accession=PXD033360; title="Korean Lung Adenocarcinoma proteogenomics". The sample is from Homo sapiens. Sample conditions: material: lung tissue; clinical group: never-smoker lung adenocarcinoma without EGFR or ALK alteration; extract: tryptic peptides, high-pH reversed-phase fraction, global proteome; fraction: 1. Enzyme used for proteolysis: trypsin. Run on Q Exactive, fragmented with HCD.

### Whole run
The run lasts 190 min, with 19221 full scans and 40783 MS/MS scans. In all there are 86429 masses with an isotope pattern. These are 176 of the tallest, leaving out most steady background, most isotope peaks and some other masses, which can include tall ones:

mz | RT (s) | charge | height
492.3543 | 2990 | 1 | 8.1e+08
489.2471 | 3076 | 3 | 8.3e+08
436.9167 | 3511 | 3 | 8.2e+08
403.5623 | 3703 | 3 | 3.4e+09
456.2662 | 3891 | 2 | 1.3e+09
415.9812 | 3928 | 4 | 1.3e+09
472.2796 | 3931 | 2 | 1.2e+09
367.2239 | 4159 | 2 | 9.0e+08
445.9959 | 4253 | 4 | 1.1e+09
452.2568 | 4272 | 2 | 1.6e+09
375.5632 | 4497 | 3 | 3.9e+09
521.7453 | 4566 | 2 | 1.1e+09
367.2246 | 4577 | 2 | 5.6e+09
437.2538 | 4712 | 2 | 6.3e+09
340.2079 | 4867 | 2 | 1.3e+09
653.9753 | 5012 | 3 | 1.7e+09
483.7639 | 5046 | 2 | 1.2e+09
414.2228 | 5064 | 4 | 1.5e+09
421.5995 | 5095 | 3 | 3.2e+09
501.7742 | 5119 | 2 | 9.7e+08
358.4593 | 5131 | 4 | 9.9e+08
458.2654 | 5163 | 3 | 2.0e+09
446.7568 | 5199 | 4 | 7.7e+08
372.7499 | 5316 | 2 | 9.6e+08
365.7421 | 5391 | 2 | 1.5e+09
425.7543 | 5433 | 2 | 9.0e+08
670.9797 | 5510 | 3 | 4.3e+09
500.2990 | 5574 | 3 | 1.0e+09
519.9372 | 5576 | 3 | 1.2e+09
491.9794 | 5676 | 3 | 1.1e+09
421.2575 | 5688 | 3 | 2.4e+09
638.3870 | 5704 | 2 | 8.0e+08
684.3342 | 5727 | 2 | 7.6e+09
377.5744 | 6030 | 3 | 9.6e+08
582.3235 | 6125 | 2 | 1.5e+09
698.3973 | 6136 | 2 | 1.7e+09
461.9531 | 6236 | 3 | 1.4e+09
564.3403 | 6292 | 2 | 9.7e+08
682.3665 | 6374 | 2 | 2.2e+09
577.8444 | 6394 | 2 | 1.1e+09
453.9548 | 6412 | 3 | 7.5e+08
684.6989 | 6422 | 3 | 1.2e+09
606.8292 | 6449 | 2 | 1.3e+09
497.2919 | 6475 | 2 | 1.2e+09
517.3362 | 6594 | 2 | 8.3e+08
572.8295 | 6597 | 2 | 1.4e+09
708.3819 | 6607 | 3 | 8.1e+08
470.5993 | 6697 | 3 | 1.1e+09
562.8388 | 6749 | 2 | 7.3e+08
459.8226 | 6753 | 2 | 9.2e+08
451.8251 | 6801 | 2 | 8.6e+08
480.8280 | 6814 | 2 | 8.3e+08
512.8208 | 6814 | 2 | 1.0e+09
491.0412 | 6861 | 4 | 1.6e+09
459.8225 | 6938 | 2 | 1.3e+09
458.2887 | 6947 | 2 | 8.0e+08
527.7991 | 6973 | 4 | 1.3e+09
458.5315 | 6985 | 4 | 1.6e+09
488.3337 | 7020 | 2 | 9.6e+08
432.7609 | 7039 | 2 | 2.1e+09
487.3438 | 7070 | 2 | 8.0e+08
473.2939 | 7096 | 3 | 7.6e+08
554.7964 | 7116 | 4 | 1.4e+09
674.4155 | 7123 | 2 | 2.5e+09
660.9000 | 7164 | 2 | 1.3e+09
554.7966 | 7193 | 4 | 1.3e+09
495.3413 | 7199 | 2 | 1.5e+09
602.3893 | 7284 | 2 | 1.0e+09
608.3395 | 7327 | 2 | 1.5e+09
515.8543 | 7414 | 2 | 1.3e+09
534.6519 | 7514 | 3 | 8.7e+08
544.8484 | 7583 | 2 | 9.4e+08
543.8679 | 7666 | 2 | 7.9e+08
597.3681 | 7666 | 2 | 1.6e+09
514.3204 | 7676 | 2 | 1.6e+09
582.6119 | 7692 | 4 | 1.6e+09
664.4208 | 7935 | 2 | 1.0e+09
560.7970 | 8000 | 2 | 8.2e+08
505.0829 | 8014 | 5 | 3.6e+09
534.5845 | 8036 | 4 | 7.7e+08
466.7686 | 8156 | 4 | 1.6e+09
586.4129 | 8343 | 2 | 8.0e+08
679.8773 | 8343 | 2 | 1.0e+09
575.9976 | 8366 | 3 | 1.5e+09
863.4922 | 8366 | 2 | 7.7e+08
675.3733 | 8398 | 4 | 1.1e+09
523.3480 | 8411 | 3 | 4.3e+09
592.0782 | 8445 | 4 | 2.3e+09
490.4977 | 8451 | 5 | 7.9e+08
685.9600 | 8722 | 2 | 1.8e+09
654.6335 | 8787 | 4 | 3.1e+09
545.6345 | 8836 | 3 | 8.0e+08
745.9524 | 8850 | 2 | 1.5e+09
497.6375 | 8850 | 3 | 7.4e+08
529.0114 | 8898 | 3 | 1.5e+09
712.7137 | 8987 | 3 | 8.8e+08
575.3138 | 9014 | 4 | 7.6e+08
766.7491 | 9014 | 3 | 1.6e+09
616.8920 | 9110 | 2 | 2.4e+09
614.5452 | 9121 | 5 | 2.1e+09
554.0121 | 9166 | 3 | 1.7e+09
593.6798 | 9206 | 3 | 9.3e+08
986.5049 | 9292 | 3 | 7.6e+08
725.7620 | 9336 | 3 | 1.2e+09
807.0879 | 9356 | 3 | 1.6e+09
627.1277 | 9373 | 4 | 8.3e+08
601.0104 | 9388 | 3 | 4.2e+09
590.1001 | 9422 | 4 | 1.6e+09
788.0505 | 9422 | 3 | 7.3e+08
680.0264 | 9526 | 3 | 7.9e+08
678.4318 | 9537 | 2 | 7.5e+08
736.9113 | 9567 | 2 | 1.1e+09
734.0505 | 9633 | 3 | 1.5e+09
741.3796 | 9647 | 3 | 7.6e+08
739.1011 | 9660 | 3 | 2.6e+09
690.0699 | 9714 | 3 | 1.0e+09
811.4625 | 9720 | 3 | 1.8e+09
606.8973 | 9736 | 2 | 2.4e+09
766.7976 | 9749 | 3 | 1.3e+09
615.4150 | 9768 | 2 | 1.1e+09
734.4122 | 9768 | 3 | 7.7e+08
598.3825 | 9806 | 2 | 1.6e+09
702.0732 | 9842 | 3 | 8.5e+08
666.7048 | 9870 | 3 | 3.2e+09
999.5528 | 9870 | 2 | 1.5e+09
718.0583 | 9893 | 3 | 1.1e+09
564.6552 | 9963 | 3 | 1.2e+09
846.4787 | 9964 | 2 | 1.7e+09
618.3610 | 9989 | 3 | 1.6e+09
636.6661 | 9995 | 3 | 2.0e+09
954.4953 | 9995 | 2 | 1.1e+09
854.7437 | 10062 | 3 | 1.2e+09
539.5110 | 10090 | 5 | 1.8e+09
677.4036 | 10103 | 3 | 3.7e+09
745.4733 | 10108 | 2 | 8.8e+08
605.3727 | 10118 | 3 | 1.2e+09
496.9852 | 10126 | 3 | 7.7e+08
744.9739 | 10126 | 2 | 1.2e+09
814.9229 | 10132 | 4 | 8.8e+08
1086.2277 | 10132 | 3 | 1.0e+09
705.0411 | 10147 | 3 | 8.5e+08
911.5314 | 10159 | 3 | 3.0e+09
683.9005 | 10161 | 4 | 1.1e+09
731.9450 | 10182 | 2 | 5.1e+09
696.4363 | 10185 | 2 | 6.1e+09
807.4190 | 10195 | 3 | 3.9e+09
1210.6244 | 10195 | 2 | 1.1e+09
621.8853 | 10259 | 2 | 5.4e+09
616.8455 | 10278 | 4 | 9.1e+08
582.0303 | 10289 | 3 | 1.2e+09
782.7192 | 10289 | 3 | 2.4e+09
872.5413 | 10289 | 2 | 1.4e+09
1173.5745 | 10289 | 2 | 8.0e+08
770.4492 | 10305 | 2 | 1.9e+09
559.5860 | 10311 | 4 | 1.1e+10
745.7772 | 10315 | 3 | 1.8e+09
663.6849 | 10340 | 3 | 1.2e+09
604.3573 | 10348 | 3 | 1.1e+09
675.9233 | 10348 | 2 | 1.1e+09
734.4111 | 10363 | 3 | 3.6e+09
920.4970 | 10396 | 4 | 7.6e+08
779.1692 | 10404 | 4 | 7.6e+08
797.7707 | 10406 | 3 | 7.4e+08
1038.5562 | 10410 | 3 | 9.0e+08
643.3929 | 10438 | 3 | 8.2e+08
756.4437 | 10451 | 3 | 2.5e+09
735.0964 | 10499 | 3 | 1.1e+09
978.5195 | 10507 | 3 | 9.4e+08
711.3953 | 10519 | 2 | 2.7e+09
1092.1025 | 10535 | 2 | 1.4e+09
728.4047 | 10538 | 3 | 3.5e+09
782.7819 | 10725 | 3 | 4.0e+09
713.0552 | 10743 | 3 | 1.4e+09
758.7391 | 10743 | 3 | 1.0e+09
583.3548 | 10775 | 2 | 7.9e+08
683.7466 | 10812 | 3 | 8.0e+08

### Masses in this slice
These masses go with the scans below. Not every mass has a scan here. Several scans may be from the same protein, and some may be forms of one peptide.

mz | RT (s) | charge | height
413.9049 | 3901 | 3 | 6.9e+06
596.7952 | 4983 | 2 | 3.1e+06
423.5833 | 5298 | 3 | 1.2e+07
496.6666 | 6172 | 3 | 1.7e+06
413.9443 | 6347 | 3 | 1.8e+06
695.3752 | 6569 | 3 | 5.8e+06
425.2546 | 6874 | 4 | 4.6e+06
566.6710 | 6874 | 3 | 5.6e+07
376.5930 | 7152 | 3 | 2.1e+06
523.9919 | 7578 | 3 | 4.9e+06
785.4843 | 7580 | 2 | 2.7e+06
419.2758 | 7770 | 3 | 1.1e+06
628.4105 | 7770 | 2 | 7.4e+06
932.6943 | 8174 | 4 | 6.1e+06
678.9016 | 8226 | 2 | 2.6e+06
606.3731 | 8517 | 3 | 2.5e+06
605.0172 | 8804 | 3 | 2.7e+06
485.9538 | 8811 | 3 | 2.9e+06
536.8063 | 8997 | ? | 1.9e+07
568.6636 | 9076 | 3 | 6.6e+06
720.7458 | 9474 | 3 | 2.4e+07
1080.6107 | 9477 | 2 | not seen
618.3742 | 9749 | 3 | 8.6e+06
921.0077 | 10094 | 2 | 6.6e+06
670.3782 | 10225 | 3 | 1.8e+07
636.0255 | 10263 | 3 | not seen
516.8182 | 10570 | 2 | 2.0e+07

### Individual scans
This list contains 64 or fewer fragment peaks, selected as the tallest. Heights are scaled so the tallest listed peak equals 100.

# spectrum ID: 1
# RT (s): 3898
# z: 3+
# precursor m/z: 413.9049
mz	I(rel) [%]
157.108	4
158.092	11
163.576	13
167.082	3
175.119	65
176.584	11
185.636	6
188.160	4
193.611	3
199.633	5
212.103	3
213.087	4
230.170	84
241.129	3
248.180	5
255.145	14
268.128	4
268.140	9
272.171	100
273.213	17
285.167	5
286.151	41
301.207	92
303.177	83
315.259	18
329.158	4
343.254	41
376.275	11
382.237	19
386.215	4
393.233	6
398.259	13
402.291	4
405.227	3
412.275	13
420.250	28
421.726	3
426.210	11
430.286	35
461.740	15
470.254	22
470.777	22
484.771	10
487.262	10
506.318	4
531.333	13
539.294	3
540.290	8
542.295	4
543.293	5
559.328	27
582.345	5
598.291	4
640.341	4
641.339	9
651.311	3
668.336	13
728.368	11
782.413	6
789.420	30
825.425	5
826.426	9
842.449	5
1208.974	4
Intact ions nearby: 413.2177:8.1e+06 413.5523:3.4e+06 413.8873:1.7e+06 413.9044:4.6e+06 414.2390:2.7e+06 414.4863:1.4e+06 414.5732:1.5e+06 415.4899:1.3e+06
Fragment matches:
175.119,y1
272.171,y2
842.449,y7
421.726,y7^2
470.254,y8^2
301.207,b1
398.259,b2
582.345,b4
420.250,b6^2
484.771,b7^2
157.108,y1-H2O
158.092,y1-NH3
255.145,y2-NH3
540.290,y4-NH3
641.339,y5-NH3
728.368,y6-NH3
825.425,y7-NH3
461.740,y8-NH3^2
273.213,a1
268.140,int RE-H2O
286.151,int RE
539.294,int PPSTR
668.336,int PPSTRE
230.170,whole tag
Plausible peptides:
* [+229.1629]-APPSTREPR	firm
Protein: Exosome complex component 10 (EXOSC10, Q01780)

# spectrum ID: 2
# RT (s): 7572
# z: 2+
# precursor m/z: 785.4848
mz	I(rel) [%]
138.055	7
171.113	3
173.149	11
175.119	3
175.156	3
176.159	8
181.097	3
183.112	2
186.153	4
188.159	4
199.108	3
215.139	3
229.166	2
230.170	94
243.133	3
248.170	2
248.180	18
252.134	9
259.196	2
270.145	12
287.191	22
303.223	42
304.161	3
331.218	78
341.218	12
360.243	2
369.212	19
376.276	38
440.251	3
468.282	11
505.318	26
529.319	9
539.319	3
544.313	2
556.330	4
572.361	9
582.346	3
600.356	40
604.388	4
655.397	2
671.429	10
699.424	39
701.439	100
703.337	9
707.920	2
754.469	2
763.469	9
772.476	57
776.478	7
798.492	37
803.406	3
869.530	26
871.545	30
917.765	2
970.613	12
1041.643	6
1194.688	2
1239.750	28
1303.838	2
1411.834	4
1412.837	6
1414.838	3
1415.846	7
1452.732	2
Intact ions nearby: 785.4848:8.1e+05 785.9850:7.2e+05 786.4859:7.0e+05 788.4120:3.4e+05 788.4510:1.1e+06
Fragment matches:
376.276,y1
505.318,y2
604.388,y3
701.439,y4
772.476,y5
871.545,y6
970.613,y7
1041.643,y8
1239.750,y10
331.218,b1
529.319,b3
600.356,b4
699.424,b5
798.492,b6
869.530,b7
1194.688,b10
754.469,y5-H2O
582.346,b4-H2O
303.223,a1
572.361,a4
671.429,a5
776.478,prec-H2O^2
171.113,int AV
181.097,int PT-H2O
199.108,int PT
252.134,int PTA-H2O
270.145,int PTA
341.218,int AVVA
369.212,int PTAV
468.282,int PTAVV
539.319,int PTAVVA
230.170,whole tag
Plausible peptides:
* [+229.1629]-TPTAVVAPVEK[+229.1629]	firm
Protein: CAP-Gly domain-containing linker protein 1 (CLIP1, P30622)

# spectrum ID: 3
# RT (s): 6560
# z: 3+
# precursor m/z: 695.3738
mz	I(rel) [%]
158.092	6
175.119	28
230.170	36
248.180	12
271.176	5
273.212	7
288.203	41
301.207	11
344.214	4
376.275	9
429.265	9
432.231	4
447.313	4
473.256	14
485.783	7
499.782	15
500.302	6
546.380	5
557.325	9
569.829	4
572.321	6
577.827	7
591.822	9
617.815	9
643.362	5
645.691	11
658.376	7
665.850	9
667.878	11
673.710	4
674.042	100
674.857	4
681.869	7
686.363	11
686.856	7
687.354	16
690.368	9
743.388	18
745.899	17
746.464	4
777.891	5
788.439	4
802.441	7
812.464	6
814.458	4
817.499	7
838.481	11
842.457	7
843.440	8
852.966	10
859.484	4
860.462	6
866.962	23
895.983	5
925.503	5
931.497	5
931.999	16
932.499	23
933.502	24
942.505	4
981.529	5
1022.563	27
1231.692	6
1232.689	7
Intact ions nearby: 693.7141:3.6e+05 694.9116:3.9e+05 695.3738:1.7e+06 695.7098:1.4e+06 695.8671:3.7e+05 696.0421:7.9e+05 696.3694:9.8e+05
Fragment matches:
175.119,y1
288.203,y2
301.207,b1
429.265,b2
500.302,b3
557.325,b4
686.363,b5
743.388,b6
842.457,b7
499.782,b8^2
591.822,b10^2
777.891,b13^2
158.092,y1-NH3
271.176,y2-NH3
838.481,y7-CH4SO
925.503,y8-CH4SO
1022.563,y9-CH4SO
981.529,b8-NH3
273.212,a1
814.458,a7
674.042,prec-CH4SO^3
230.170,whole tag
Plausible peptides:
* [+229.1629]-AQAGEGVRPSPM[+15.9949]QLELR	firm
Protein: Pyridoxal kinase (PDXK, O00764)
Probably mixed in: [+229.1629]-NEVAAEVAK[+229.1629], charge 2, m/z 694.91; its peaks: y1 376.275, y2 447.313, b2 473.256, y3 546.380, b3 572.321, b4 643.362, y5 746.464, y6 817.499, b6 843.440, b7 942.505

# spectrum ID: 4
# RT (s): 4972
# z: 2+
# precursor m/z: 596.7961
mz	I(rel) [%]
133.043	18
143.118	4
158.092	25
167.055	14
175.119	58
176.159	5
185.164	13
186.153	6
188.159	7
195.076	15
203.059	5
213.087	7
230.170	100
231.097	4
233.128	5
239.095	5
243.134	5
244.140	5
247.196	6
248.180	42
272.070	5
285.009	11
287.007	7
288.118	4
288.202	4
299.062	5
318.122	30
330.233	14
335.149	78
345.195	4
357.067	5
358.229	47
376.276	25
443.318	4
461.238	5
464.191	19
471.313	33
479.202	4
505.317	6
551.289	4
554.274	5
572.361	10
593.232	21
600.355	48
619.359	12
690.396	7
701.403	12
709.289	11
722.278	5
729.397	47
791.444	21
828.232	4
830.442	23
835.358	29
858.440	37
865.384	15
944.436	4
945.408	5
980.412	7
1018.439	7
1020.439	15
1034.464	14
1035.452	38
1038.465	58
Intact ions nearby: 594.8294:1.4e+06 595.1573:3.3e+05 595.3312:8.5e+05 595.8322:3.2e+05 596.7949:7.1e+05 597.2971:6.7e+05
Fragment matches:
175.119,y1
335.149,y2
464.191,y3
593.232,y4
722.278,y5
835.358,y6
358.229,b1
471.313,b2
600.355,b3
729.397,b4
858.440,b5
158.092,y1-NH3
318.122,y2-NH3
288.118,y4-H2O^2
330.233,a1
443.318,a2
572.361,a3
701.403,a4
830.442,a5
243.134,int LE
133.043,imm. C(cam)
230.170,whole tag
Plausible peptides:
* [+229.1629]-QLEEEC[+57.0215]R	firm
Protein: Actin filament-associated protein 1 (AFAP1, Q8N556)

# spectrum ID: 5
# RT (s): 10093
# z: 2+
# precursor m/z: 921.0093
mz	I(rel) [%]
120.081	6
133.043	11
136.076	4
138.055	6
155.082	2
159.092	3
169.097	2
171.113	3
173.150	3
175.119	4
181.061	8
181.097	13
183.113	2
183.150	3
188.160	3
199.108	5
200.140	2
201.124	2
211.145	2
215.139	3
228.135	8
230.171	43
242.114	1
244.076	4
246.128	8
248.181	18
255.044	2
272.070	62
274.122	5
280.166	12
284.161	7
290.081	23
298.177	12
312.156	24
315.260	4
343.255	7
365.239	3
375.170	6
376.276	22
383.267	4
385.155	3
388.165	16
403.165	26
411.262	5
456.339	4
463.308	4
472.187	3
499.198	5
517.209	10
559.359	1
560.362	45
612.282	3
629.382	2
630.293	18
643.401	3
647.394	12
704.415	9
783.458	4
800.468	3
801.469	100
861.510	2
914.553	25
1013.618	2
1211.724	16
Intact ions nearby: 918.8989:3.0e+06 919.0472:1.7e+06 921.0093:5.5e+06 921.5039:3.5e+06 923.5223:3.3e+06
Fragment matches:
376.276,y1
463.308,y2
560.362,y3
647.394,y4
704.415,y5
801.469,y6
914.553,y7
1013.618,y8
1211.724,y10
290.081,b2
403.165,b3
517.209,b4
630.293,b5
629.382,y4-H2O
783.458,y6-H2O
272.070,b2-H2O
385.155,b3-H2O
499.198,b4-H2O
612.282,b5-H2O
375.170,a3
155.082,int PG
171.113,int PT-CO
181.097,int PT-H2O
183.113,int TV-H2O
183.150,int LP-CO
199.108,int PT
200.140,int IN-CO
201.124,int TV
211.145,int LP
228.135,int IN
242.114,int PGS
246.128,int C[+57.0215]I-CO
274.122,int C[+57.0215]I
280.166,int PTV-H2O
298.177,int PTV
388.165,int C[+57.0215]IN
411.262,int LPTV
133.043,imm. C(cam)
230.171,whole tag
Plausible peptides:
* [+42.0106]-SC[+57.0215]INLPTVLPGSPSK[+229.1629]	firm
Protein: Thymidine kinase, cytosolic (TK1, P04183)

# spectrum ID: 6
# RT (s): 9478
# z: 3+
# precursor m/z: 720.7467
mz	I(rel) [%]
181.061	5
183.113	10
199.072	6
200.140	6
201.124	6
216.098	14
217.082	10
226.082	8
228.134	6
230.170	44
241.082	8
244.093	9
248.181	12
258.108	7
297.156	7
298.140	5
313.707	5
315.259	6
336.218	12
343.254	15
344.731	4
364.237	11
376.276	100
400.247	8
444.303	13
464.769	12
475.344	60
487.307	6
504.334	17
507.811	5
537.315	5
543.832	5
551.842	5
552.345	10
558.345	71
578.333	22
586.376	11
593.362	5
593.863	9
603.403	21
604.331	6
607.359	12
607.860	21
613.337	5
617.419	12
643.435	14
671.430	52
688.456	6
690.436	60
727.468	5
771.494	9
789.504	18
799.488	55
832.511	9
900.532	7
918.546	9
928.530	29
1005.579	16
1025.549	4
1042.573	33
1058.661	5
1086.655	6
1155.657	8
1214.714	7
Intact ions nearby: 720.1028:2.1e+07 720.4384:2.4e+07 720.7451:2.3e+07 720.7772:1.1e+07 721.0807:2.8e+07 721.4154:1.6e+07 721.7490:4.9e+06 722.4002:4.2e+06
Fragment matches:
376.276,y1
475.344,y2
603.403,y3
690.436,y4
789.504,y5
918.546,y6
1005.579,y7
343.254,b1
444.303,b2
558.345,b3
671.430,b4
799.488,b5
928.530,b6
1042.573,b7
1155.657,b8
586.376,y3-NH3
771.494,y5-H2O
900.532,y6-H2O
1025.549,b7-NH3
315.259,a1
643.435,a4
183.113,int LS-H2O
199.072,int SE-H2O
200.140,int NL-CO
201.124,int LS
216.098,int TN
217.082,int SE
226.082,int EN-H2O
228.134,int NL
244.093,int EN
258.108,int QE
230.170,whole tag
Plausible peptides:
* [+229.1629]-LTNLQENLSEVSQVK[+229.1629]	firm
Protein: CAP-Gly domain-containing linker protein 1 (CLIP1, P30622)

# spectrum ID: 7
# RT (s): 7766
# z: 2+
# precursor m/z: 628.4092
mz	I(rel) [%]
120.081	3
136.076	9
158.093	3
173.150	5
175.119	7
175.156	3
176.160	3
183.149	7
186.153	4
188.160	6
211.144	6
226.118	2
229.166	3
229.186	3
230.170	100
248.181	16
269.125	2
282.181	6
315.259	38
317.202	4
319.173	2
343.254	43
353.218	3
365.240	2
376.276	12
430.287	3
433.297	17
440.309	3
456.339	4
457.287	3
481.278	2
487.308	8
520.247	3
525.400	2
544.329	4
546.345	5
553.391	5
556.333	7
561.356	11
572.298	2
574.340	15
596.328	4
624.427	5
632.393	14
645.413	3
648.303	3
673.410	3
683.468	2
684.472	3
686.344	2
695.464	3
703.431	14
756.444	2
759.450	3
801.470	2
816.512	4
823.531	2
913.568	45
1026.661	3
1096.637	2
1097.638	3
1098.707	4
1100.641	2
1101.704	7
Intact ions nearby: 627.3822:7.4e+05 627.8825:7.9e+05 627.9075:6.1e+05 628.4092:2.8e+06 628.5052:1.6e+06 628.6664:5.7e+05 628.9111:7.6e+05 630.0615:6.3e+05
Fragment matches:
376.276,y1
433.297,y2
561.356,y3
632.393,y4
703.431,y5
816.512,y6
913.568,y7
457.287,y7^2
343.254,b1
440.309,b2
553.391,b3
624.427,b4
695.464,b5
823.531,b6
544.329,y3-NH3
315.259,a1
525.400,a3
183.149,int PL-CO
211.144,int PL
282.181,int PLA
353.218,int PLAA
481.278,int PLAAQ
230.170,whole tag
Plausible peptides:
* [+229.1629]-LPLAAQGK[+229.1629]	firm
Protein: Ubiquitin-protein ligase E3A (UBE3A, Q05086)

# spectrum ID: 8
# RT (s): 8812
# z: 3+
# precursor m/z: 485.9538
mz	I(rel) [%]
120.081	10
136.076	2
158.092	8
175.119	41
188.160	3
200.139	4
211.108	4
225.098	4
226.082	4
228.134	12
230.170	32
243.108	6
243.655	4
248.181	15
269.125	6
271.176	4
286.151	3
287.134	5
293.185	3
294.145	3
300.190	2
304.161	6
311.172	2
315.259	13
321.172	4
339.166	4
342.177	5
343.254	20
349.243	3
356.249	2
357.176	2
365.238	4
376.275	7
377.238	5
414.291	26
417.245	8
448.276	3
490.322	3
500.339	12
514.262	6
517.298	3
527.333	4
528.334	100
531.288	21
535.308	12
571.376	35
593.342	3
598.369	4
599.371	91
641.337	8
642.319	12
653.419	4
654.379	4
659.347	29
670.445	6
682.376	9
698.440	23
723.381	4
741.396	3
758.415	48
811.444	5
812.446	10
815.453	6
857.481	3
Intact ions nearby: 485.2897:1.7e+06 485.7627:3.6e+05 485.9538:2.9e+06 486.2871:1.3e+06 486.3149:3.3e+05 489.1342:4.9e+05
Fragment matches:
175.119,y1
304.161,y2
417.245,y3
531.288,y4
659.347,y5
758.415,y6
857.481,y7
343.254,b1
414.291,b2
528.334,b3
599.371,b4
698.440,b5
158.092,y1-NH3
286.151,y2-H2O
287.134,y2-NH3
514.262,y4-NH3
641.337,y5-H2O
642.319,y5-NH3
321.172,y5-H2O^2
315.259,a1
500.339,a3
571.376,a4
670.445,a5
200.139,int VQ-CO
228.134,int VQ
243.108,int QN
339.166,int NLE-H2O
342.177,int VQN
357.176,int NLE
230.170,whole tag
Plausible peptides:
* [+229.1629]-IANAVVQNLER	firm
Protein: Serine/threonine-protein phosphatase 6 regulatory subunit 2 (PPP6R2, O75170)

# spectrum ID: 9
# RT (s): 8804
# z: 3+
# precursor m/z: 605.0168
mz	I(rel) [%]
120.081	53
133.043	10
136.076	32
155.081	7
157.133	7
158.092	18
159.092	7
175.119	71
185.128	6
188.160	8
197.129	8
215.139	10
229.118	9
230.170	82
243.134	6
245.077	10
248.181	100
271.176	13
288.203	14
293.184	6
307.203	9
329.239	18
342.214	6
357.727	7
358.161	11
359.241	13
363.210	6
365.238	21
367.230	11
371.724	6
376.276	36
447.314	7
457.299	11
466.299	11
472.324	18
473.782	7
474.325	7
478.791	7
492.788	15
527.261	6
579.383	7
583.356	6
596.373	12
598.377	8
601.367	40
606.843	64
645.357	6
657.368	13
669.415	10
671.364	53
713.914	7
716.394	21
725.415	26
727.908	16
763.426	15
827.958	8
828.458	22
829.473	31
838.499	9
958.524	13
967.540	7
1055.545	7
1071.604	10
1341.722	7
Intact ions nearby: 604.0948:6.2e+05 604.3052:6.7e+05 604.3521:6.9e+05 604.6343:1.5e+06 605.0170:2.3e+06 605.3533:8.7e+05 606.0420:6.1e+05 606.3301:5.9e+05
Fragment matches:
175.119,y1
288.203,y2
359.241,y3
472.324,y4
601.367,y5
716.394,y6
829.473,y7
958.524,y8
1071.604,y9
329.239,b1
457.299,b2
307.203,b3^2
371.724,b4^2
492.788,b6^2
606.843,b8^2
1341.722,b9
671.364,b9^2
727.908,b10^2
763.426,b11^2
158.092,y1-NH3
271.176,y2-NH3
342.214,y3-NH3
583.356,y5-H2O
596.373,b3-NH3
725.415,b4-NH3
363.210,b4-NH3^2
838.499,b5-NH3
967.540,b6-NH3
157.133,int LA-CO
185.128,int LA
215.139,int EL-CO
229.118,int LD
243.134,int EL
245.077,int DE
358.161,int ELD
230.170,whole tag
Plausible peptides:
* [+229.1629]-VQRELELDELALR	firm
Protein: Serine-protein kinase ATM (ATM, Q13315)

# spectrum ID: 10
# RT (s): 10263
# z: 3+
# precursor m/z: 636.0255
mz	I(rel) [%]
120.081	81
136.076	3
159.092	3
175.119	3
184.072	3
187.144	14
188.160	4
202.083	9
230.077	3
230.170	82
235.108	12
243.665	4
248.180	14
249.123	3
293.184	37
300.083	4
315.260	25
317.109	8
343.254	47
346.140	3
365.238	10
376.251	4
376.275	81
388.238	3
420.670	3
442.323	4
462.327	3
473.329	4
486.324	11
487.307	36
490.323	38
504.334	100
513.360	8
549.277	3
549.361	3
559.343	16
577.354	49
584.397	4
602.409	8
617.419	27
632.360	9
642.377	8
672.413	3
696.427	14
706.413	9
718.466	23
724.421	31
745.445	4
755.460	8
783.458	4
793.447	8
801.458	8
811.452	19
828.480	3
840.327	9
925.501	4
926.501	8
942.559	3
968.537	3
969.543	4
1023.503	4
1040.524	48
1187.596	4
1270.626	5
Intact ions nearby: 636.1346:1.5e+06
Fragment matches:
376.275,y1
504.334,y2
617.419,y3
718.466,y4
343.254,b1
490.323,b2
577.354,b3
724.421,b4
811.452,b5
925.501,b6
1040.524,b7
1187.596,b8
486.324,y2-H2O
487.307,y2-NH3
559.343,b3-H2O
706.413,b4-H2O
793.447,b5-H2O
1023.503,b7-NH3
1270.626,b9-H2O
315.260,a1
462.327,a2
549.361,a3
696.427,a4
783.458,a5
184.072,int SN-H2O
202.083,int SN
230.077,int ND
235.108,int FS
249.123,int FT
317.109,int SND
120.081,imm. F
230.170,whole tag
926.501,b6 isotope
Plausible peptides:
* [+229.1629]-IFSFSNDFTIQK[+229.1629] selected as M+1	firm
Protein: Leucine-rich repeat serine/threonine-protein kinase 2 (LRRK2, Q5S007)

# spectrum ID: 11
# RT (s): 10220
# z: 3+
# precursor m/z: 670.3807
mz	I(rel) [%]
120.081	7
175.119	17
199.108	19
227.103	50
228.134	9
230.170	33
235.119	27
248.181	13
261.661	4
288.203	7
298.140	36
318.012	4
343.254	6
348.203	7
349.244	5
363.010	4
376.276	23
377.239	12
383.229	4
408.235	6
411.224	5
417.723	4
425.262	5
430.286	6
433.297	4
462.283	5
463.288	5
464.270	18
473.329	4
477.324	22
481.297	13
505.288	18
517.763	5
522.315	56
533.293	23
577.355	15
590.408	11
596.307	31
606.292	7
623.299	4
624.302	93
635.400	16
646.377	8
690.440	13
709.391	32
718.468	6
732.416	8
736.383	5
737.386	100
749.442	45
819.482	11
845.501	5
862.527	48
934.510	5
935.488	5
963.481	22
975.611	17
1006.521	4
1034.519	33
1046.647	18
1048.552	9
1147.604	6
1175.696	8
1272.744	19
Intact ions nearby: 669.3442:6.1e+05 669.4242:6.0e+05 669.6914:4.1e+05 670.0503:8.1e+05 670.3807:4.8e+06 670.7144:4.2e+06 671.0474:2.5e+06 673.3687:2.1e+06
Fragment matches:
175.119,y1
288.203,y2
425.262,y3
522.315,y4
261.661,y4^2
635.400,y5
749.442,y6
862.527,y7
975.611,y8
1046.647,y9
1175.696,y10
1272.744,y11
377.239,b1
464.270,b2
624.302,b3
737.386,b4
963.481,b6
1034.519,b7
1147.604,b8
408.235,y3-NH3
505.288,y4-NH3
732.416,y6-NH3
845.501,y7-NH3
606.292,b3-H2O
349.244,a1
596.307,a3
709.391,a4
935.488,a6
1006.521,a7
199.108,int PE-CO
227.103,int PE
228.134,int LN
235.119,int PH
298.140,int PEA
348.203,int LPH
411.224,int IPEA
120.081,imm. F
230.170,whole tag
Plausible peptides:
* [+229.1629]-FSC[+57.0215]IPEAILNLPHLR	firm
Protein: Leucine-rich repeat serine/threonine-protein kinase 2 (LRRK2, Q5S007)

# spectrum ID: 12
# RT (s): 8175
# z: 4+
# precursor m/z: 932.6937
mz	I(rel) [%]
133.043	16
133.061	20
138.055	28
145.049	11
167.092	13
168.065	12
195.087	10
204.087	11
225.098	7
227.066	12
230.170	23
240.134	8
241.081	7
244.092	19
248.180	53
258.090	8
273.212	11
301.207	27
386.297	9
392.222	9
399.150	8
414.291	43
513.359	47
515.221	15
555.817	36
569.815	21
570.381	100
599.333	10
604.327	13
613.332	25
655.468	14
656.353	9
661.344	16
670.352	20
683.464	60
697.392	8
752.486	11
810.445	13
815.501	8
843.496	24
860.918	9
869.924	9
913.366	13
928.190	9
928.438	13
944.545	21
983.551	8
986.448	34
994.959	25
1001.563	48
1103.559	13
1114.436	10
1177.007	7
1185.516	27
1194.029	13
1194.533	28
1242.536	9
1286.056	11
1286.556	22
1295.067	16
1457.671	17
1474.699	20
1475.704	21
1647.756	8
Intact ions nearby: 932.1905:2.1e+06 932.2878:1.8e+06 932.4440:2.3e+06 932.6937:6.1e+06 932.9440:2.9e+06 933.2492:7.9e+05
Fragment matches:
133.061,y1
1474.699,y13
994.959,y18^2
1194.029,y22^2
301.207,b1
414.291,b2
513.359,b3
570.381,b4
683.464,b5
843.496,b6
944.545,b7
1001.563,b8
569.815,b9^2
613.332,b10^2
670.352,b11^2
244.092,y2-H2O
1457.671,y13-NH3
986.448,y18-NH3^2
1185.516,y22-NH3^2
1242.536,y23-NH3^2
1286.056,y24-NH3^2
983.551,b8-H2O
604.327,b10-H2O^2
661.344,b11-H2O^2
860.918,b15-NH3^2
273.212,a1
386.297,a2
655.468,a5
815.501,a6
167.092,int GH-CO
195.087,int GH
225.098,int HS
399.150,int PGED
133.043,imm. C(cam)
230.170,whole tag
1194.533,y22^2 isotope
1286.556,y24-NH3^2 isotope
1475.704,y13 isotope
Plausible peptides:
* [+229.1629]-ALVGIC[+57.0215]TGHSNPGEDARDGDAEEVRELGTVEEN selected as M+2	fair
* [+229.1629]-ALVGIC[+57.0215]TGHSN[+0.9840]PGEDARDGDAEEVRELGTVEEN selected as M+1	speculative
The extra dalton could be deamidation or an isotope peak.
Protein: Raftlin (RFTN1, Q14699)

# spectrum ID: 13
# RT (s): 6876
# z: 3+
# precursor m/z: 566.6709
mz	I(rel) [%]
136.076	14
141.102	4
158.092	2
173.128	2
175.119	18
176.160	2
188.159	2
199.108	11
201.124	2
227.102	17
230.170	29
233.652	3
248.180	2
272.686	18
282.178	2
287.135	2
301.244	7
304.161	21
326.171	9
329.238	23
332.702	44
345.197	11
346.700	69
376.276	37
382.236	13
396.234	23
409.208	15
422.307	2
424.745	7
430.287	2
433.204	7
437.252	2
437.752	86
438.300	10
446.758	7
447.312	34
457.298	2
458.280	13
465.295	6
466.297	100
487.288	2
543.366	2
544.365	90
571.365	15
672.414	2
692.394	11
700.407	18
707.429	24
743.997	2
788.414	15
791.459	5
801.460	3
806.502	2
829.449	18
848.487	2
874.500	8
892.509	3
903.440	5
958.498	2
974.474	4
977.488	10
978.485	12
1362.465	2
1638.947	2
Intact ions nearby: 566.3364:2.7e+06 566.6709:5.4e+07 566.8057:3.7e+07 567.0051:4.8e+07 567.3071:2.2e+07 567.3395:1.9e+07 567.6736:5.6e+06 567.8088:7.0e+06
Fragment matches:
376.276,y1
447.312,y2
544.365,y3
272.686,y3^2
707.429,y4
806.502,y5
329.238,b1
466.297,b2
233.652,b2^2
282.178,b3^2
692.394,b4
346.700,b4^2
791.459,b5
396.234,b5^2
892.509,b6
446.758,b6^2
430.287,y2-NH3
874.500,b6-H2O
437.752,b6-H2O^2
487.288,b7-H2O^2
301.244,a1
438.300,a2
173.128,int VT-CO
199.108,int PQ[+0.9840]-CO
201.124,int VT
227.102,int PQ[+0.9840]
326.171,int PQ[+0.9840]V
136.076,imm. Y
230.170,whole tag
Plausible peptides:
* [+229.1629]-VHPQ[+0.9840]VTVYPAK[+229.1629]	firm
Protein: HLA class II histocompatibility antigen, DR beta 3 chain (HLA-DRB3, P79483)

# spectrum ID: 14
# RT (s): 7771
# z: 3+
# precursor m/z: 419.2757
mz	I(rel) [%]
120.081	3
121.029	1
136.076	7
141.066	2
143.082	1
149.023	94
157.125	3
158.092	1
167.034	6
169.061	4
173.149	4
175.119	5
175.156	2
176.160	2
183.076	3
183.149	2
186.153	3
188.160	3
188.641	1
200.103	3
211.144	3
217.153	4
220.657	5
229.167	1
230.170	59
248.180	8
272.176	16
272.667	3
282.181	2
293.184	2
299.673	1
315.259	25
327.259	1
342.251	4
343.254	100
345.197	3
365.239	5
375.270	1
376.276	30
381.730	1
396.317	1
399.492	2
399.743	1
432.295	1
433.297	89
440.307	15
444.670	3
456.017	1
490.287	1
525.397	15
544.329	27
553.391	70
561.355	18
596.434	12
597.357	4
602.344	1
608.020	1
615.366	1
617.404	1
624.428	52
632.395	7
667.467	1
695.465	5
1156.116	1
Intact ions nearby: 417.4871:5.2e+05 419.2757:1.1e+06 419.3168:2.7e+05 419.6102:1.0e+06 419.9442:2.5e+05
The same neutral mass as scan 7, in a different charge state and at about the same time. Recurring here: that scan's b2, b3, b4, b5, y1, y2, y3 and y4.
Fragment matches:
376.276,y1
188.641,y1^2
433.297,y2
217.153,y2^2
561.355,y3
632.395,y4
343.254,b1
440.307,b2
553.391,b3
624.428,b4
695.465,b5
544.329,y3-NH3
272.667,y3-NH3^2
615.366,y4-NH3
315.259,a1
525.397,a3
596.434,a4
667.467,a5
143.082,int AA
183.149,int PL-CO
200.103,int AQ
211.144,int PL
282.181,int PLA
230.170,whole tag
Plausible peptides:
* [+229.1629]-LPLAAQGK[+229.1629]	firm
Protein: Ubiquitin-protein ligase E3A (UBE3A, Q05086)

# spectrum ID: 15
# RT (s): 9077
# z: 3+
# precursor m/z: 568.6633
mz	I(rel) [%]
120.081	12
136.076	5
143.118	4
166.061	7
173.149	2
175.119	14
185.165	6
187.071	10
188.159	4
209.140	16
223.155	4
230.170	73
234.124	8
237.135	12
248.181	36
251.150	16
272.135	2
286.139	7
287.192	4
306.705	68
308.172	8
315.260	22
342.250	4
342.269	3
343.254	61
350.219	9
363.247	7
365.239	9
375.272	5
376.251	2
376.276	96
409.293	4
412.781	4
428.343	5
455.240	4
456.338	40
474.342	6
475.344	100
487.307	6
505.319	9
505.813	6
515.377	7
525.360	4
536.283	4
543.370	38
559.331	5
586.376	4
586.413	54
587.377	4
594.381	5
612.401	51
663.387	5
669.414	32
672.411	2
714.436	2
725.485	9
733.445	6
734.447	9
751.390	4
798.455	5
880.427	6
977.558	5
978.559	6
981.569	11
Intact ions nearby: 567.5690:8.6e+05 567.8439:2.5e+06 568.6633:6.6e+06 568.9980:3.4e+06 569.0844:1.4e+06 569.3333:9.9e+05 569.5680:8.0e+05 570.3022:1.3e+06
Fragment matches: no ion series assigned
Plausible peptides: unassigned

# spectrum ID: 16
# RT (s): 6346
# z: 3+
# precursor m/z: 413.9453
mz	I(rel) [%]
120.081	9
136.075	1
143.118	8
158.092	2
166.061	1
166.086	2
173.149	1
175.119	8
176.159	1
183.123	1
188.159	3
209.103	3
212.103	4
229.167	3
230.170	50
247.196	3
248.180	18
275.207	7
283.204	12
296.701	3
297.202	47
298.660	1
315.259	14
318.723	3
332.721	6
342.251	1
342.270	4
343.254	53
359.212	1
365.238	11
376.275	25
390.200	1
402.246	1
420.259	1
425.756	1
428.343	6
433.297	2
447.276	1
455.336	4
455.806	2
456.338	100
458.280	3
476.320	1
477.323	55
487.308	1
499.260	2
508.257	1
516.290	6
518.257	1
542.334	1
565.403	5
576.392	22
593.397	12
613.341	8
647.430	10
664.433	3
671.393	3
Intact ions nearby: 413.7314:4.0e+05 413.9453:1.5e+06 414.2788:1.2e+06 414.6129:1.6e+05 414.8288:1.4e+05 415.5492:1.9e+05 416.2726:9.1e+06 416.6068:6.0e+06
Fragment matches:
376.275,y1
477.323,y2
576.392,y3
647.430,y4
343.254,b1
456.338,b2
593.397,b3
297.202,b3^2
664.433,b4
332.721,b4^2
315.259,a1
428.343,a2
565.403,a3
209.103,int HA
230.170,whole tag
Plausible peptides:
* [+229.1629]-IIHAVTK[+229.1629]	firm
Protein: Serine-protein kinase ATM (ATM, Q13315)

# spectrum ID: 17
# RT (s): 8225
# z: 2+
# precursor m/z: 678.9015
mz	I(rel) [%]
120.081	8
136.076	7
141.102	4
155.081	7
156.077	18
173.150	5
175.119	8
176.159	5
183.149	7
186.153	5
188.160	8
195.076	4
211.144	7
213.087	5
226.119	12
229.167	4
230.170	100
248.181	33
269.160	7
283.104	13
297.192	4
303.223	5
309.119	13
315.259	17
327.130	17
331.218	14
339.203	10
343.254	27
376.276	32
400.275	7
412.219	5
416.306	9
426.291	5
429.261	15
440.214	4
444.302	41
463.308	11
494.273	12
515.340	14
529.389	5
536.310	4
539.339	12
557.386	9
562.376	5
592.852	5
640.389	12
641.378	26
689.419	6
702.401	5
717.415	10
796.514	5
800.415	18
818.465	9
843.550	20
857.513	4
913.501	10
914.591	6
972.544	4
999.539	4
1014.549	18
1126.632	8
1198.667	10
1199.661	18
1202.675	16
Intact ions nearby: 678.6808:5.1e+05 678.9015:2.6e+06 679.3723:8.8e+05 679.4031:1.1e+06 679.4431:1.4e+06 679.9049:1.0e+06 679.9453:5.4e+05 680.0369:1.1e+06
Fragment matches:
376.276,y1
539.339,y2
640.389,y3
800.415,y4
913.501,y5
1014.549,y6
343.254,b1
444.302,b2
557.386,b3
717.415,b4
818.465,b5
426.291,b2-H2O
315.259,a1
416.306,a2
529.389,a3
689.419,a4
136.076,imm. Y
230.170,whole tag
Plausible peptides:
* [+229.1629]-LTIC[+57.0215]TYK[+229.1629]	firm
Protein: Serine-protein kinase ATM (ATM, Q13315)
Probably mixed in: [+229.1629]-TIAPALVSK[+229.1629], charge 2, m/z 679.45; its peaks: y2 463.308, b3 515.340, y3 562.376, b6 796.514, y6 843.550, y7 914.591

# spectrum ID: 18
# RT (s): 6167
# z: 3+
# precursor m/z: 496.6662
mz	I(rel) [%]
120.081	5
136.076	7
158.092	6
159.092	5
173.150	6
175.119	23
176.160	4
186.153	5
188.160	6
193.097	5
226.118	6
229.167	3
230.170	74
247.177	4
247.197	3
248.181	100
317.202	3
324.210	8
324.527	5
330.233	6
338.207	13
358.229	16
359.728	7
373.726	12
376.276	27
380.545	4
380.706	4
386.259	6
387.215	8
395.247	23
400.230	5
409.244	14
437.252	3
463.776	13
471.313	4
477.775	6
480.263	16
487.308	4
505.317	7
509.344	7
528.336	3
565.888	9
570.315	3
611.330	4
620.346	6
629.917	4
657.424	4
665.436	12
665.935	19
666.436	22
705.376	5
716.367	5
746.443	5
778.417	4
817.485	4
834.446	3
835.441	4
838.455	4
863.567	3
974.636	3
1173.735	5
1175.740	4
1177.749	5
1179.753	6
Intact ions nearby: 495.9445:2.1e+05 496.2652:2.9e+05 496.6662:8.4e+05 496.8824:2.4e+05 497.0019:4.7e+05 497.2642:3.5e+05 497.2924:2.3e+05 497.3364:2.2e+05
Fragment matches:
376.276,y1
509.344,y5^2
565.888,y6^2
358.229,b1
471.313,b2
528.336,b3
330.233,a1
230.170,whole tag
Plausible peptides:
* [+229.1629]-QIGINK[+229.1629]K[+229.1629]	good
Protein: ESF1 homolog (ESF1, Q9H501)

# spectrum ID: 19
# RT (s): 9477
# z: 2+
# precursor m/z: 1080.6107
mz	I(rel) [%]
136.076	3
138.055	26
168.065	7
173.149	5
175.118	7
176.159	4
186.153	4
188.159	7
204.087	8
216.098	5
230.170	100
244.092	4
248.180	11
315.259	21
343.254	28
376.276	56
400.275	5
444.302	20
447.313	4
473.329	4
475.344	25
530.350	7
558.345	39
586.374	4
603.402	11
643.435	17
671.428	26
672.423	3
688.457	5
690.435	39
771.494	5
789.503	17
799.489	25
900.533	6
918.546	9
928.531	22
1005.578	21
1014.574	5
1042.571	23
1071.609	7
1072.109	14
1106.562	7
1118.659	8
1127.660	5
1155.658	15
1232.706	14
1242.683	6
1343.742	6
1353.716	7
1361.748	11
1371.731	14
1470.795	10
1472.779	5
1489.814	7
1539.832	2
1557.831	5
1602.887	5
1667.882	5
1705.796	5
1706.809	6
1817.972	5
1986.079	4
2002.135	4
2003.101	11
Same neutral mass as scan 6, in a different charge state and at about the same time. Recurring here: scan 6's b8, y1, y2, y3, y4, y5, y6 and y7.
Fragment matches:
376.276,y1
475.344,y2
603.402,y3
690.435,y4
789.503,y5
918.546,y6
1005.578,y7
1118.659,y8
1232.706,y9
1361.748,y10
1489.814,y11
1602.887,y12
1817.972,y14
343.254,b1
444.302,b2
558.345,b3
671.428,b4
799.489,b5
928.531,b6
1042.571,b7
1155.658,b8
1242.683,b9
1371.731,b10
1470.795,b11
1557.831,b12
586.374,y3-NH3
672.423,y4-H2O
771.494,y5-H2O
900.533,y6-H2O
1343.742,y10-H2O
1472.779,y11-NH3
1353.716,b10-H2O
1539.832,b12-H2O
1667.882,b13-H2O
315.259,a1
530.350,a3
643.435,a4
1014.574,a7
1127.660,a8
1071.609,prec-H2O^2
1072.109,prec-NH3^2
216.098,int TN
244.092,int EN
230.170,whole tag
Plausible peptides:
* [+229.1629]-LTNLQENLSEVSQVK[+229.1629]	good
Protein: CAP-Gly domain-containing linker protein 1 (CLIP1, P30622)

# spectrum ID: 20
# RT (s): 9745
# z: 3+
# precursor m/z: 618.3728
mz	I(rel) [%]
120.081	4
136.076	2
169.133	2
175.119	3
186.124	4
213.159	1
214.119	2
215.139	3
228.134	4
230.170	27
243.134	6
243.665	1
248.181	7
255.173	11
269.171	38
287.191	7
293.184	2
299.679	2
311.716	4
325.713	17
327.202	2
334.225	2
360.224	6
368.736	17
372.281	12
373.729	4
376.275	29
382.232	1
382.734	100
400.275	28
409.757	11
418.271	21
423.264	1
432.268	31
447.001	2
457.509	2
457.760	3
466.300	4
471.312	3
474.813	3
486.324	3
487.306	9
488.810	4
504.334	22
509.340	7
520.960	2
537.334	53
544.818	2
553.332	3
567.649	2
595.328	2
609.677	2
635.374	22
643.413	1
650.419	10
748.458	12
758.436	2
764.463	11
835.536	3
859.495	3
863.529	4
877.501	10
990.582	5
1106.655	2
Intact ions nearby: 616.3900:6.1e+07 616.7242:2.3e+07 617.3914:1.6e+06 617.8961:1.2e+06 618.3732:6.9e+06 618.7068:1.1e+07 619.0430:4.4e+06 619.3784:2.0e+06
Fragment matches:
376.275,y1
504.334,y2
635.374,y3
748.458,y4
877.501,y5
990.582,y6
287.191,b1
400.275,b2
537.334,b3
269.171,b3^2
650.419,b4
325.713,b4^2
764.463,b5
382.734,b5^2
863.529,b6
432.268,b6^2
488.810,b7^2
553.332,b8^2
486.324,y2-H2O
487.306,y2-NH3
859.495,y5-H2O
373.729,b5-H2O^2
423.264,b6-H2O^2
544.818,b8-NH3^2
372.281,a2
509.340,a3
835.536,a6
186.124,int NV-CO
213.159,int VL
214.119,int NV
215.139,int LE-CO
228.134,int LN
243.134,int LE
327.202,int LNV
230.170,whole tag
Plausible peptides:
* [+229.1629]-GIHLNVLELMQK[+229.1629]	firm
Protein: Leucine-rich repeat serine/threonine-protein kinase 2 (LRRK2, Q5S007)

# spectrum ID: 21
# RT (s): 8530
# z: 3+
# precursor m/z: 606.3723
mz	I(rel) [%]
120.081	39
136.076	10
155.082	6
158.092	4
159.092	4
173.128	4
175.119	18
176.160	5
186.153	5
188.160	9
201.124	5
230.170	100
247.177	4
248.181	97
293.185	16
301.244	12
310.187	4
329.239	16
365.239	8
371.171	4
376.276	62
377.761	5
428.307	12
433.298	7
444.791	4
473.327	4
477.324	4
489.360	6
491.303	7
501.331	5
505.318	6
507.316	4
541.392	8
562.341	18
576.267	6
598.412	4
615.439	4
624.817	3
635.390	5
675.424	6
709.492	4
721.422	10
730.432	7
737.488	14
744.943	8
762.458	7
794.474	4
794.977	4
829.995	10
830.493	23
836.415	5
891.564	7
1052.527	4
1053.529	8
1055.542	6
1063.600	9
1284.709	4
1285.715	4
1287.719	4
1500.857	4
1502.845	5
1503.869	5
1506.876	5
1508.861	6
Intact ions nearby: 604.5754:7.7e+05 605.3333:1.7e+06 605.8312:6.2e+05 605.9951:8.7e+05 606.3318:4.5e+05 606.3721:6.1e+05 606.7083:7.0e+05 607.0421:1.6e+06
Fragment matches:
376.276,y1
491.303,y2
562.341,y3
675.424,y4
762.458,y5
1063.600,y8
744.943,y12^2
329.239,b1
428.307,b2
541.392,b3
598.412,b4
377.761,b5^2
721.422,b12^2
737.488,b5-NH3
891.564,b7-NH3
301.244,a1
120.081,imm. F
230.170,whole tag
Plausible peptides:
* [+229.1629]-VVLGRPGFSIADK[+229.1629]	firm
Protein: Large ribosomal subunit protein uL5 (RPL11, P62913)

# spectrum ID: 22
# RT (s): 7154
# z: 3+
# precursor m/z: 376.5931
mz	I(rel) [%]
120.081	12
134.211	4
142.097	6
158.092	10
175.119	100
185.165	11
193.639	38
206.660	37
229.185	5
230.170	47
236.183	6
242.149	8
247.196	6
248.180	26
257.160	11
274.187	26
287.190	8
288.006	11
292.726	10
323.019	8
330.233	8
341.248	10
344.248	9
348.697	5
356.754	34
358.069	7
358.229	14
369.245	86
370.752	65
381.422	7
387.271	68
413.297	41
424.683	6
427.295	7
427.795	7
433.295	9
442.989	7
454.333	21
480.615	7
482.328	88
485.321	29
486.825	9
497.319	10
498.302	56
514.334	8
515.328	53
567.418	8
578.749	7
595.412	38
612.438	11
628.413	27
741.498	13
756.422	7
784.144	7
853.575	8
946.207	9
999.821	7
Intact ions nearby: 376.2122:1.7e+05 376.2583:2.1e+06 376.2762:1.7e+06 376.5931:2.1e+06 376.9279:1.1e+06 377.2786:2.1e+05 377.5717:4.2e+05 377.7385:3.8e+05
Fragment matches:
175.119,y1
274.187,y2
387.271,y3
515.328,y4
628.413,y5
741.498,y6
193.639,b1^2
612.438,b3
370.752,b4^2
853.575,b5
427.295,b5^2
158.092,y1-NH3
257.160,y2-NH3
497.319,y4-H2O
498.302,y4-NH3
482.328,b2-NH3
595.412,b3-NH3
242.149,int LQ
230.170,whole tag
427.795,b5^2 isotope
Plausible peptides:
* [+229.1629]-RLLQLVR selected as M+1	firm
Protein: Leucine-rich repeat serine/threonine-protein kinase 2 (LRRK2, Q5S007)

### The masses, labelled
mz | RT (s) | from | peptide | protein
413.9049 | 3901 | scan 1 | [+229.1629]-APPSTREPR | EXOSC10
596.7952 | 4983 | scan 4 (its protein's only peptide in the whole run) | [+229.1629]-QLEEEC[+57.0215]R | AFAP1 (rests on one peptide)
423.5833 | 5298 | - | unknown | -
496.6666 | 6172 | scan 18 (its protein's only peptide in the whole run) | [+229.1629]-QIGINK[+229.1629]K[+229.1629] | ESF1 (rests on one peptide)
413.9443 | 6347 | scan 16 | [+229.1629]-IIHAVTK[+229.1629] | ATM
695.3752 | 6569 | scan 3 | [+229.1629]-AQAGEGVRPSPM[+15.9949]QLELR | PDXK
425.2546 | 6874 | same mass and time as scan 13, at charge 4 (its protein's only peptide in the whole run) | [+229.1629]-VHPQ[+0.9840]VTVYPAK[+229.1629] | HLA-DRB3 (rests on one peptide)
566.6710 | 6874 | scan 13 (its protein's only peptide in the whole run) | [+229.1629]-VHPQ[+0.9840]VTVYPAK[+229.1629] | HLA-DRB3 (rests on one peptide)
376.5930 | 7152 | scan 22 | [+229.1629]-RLLQLVR selected as M+1 | LRRK2
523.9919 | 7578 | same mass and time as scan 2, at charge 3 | [+229.1629]-TPTAVVAPVEK[+229.1629] | CLIP1
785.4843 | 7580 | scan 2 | [+229.1629]-TPTAVVAPVEK[+229.1629] | CLIP1
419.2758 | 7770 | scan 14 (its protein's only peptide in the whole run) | [+229.1629]-LPLAAQGK[+229.1629] | UBE3A (rests on one peptide)
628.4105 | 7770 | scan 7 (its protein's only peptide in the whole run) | [+229.1629]-LPLAAQGK[+229.1629] | UBE3A (rests on one peptide)
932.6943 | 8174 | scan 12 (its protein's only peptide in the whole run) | [+229.1629]-ALVGIC[+57.0215]TGHSNPGEDARDGDAEEVRELGTVEEN selected as M+2 (uncertain) | RFTN1 (rests on one peptide)
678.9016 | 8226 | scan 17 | [+229.1629]-LTIC[+57.0215]TYK[+229.1629] | ATM
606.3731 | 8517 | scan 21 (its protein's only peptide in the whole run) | [+229.1629]-VVLGRPGFSIADK[+229.1629] | RPL11 (rests on one peptide)
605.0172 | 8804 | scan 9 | [+229.1629]-VQRELELDELALR | ATM
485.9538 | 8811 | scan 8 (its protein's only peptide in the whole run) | [+229.1629]-IANAVVQNLER | PPP6R2 (rests on one peptide)
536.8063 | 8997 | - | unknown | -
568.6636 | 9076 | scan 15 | unknown | -
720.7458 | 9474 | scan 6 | [+229.1629]-LTNLQENLSEVSQVK[+229.1629] | CLIP1
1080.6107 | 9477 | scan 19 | [+229.1629]-LTNLQENLSEVSQVK[+229.1629] | CLIP1
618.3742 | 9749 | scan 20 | [+229.1629]-GIHLNVLELMQK[+229.1629] | LRRK2
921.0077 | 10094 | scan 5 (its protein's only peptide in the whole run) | [+42.0106]-SC[+57.0215]INLPTVLPGSPSK[+229.1629] | TK1 (rests on one peptide)
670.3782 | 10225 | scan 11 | [+229.1629]-FSC[+57.0215]IPEAILNLPHLR | LRRK2
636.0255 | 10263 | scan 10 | [+229.1629]-IFSFSNDFTIQK[+229.1629] selected as M+1 | LRRK2
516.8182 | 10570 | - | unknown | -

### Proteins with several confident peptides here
- Scans 2, 6 and 19: 2 peptides of CAP-Gly domain-containing linker protein 1 (CLIP1, P30622). These scans cover residues 25-35 and 832-846 of its 1438 residues.
- Scans 9, 16 and 17: 3 peptides of Serine-protein kinase ATM (ATM, Q13315). These scans cover residues 190-196, 2441-2453 and 2750-2756 of its 3056 residues.
- Scans 10, 11, 20 and 22: 4 peptides of Leucine-rich repeat serine/threonine-protein kinase 2 (LRRK2, Q5S007). These scans cover residues 440-451, 1185-1199, 1552-1558 and 2323-2334 of its 2527 residues.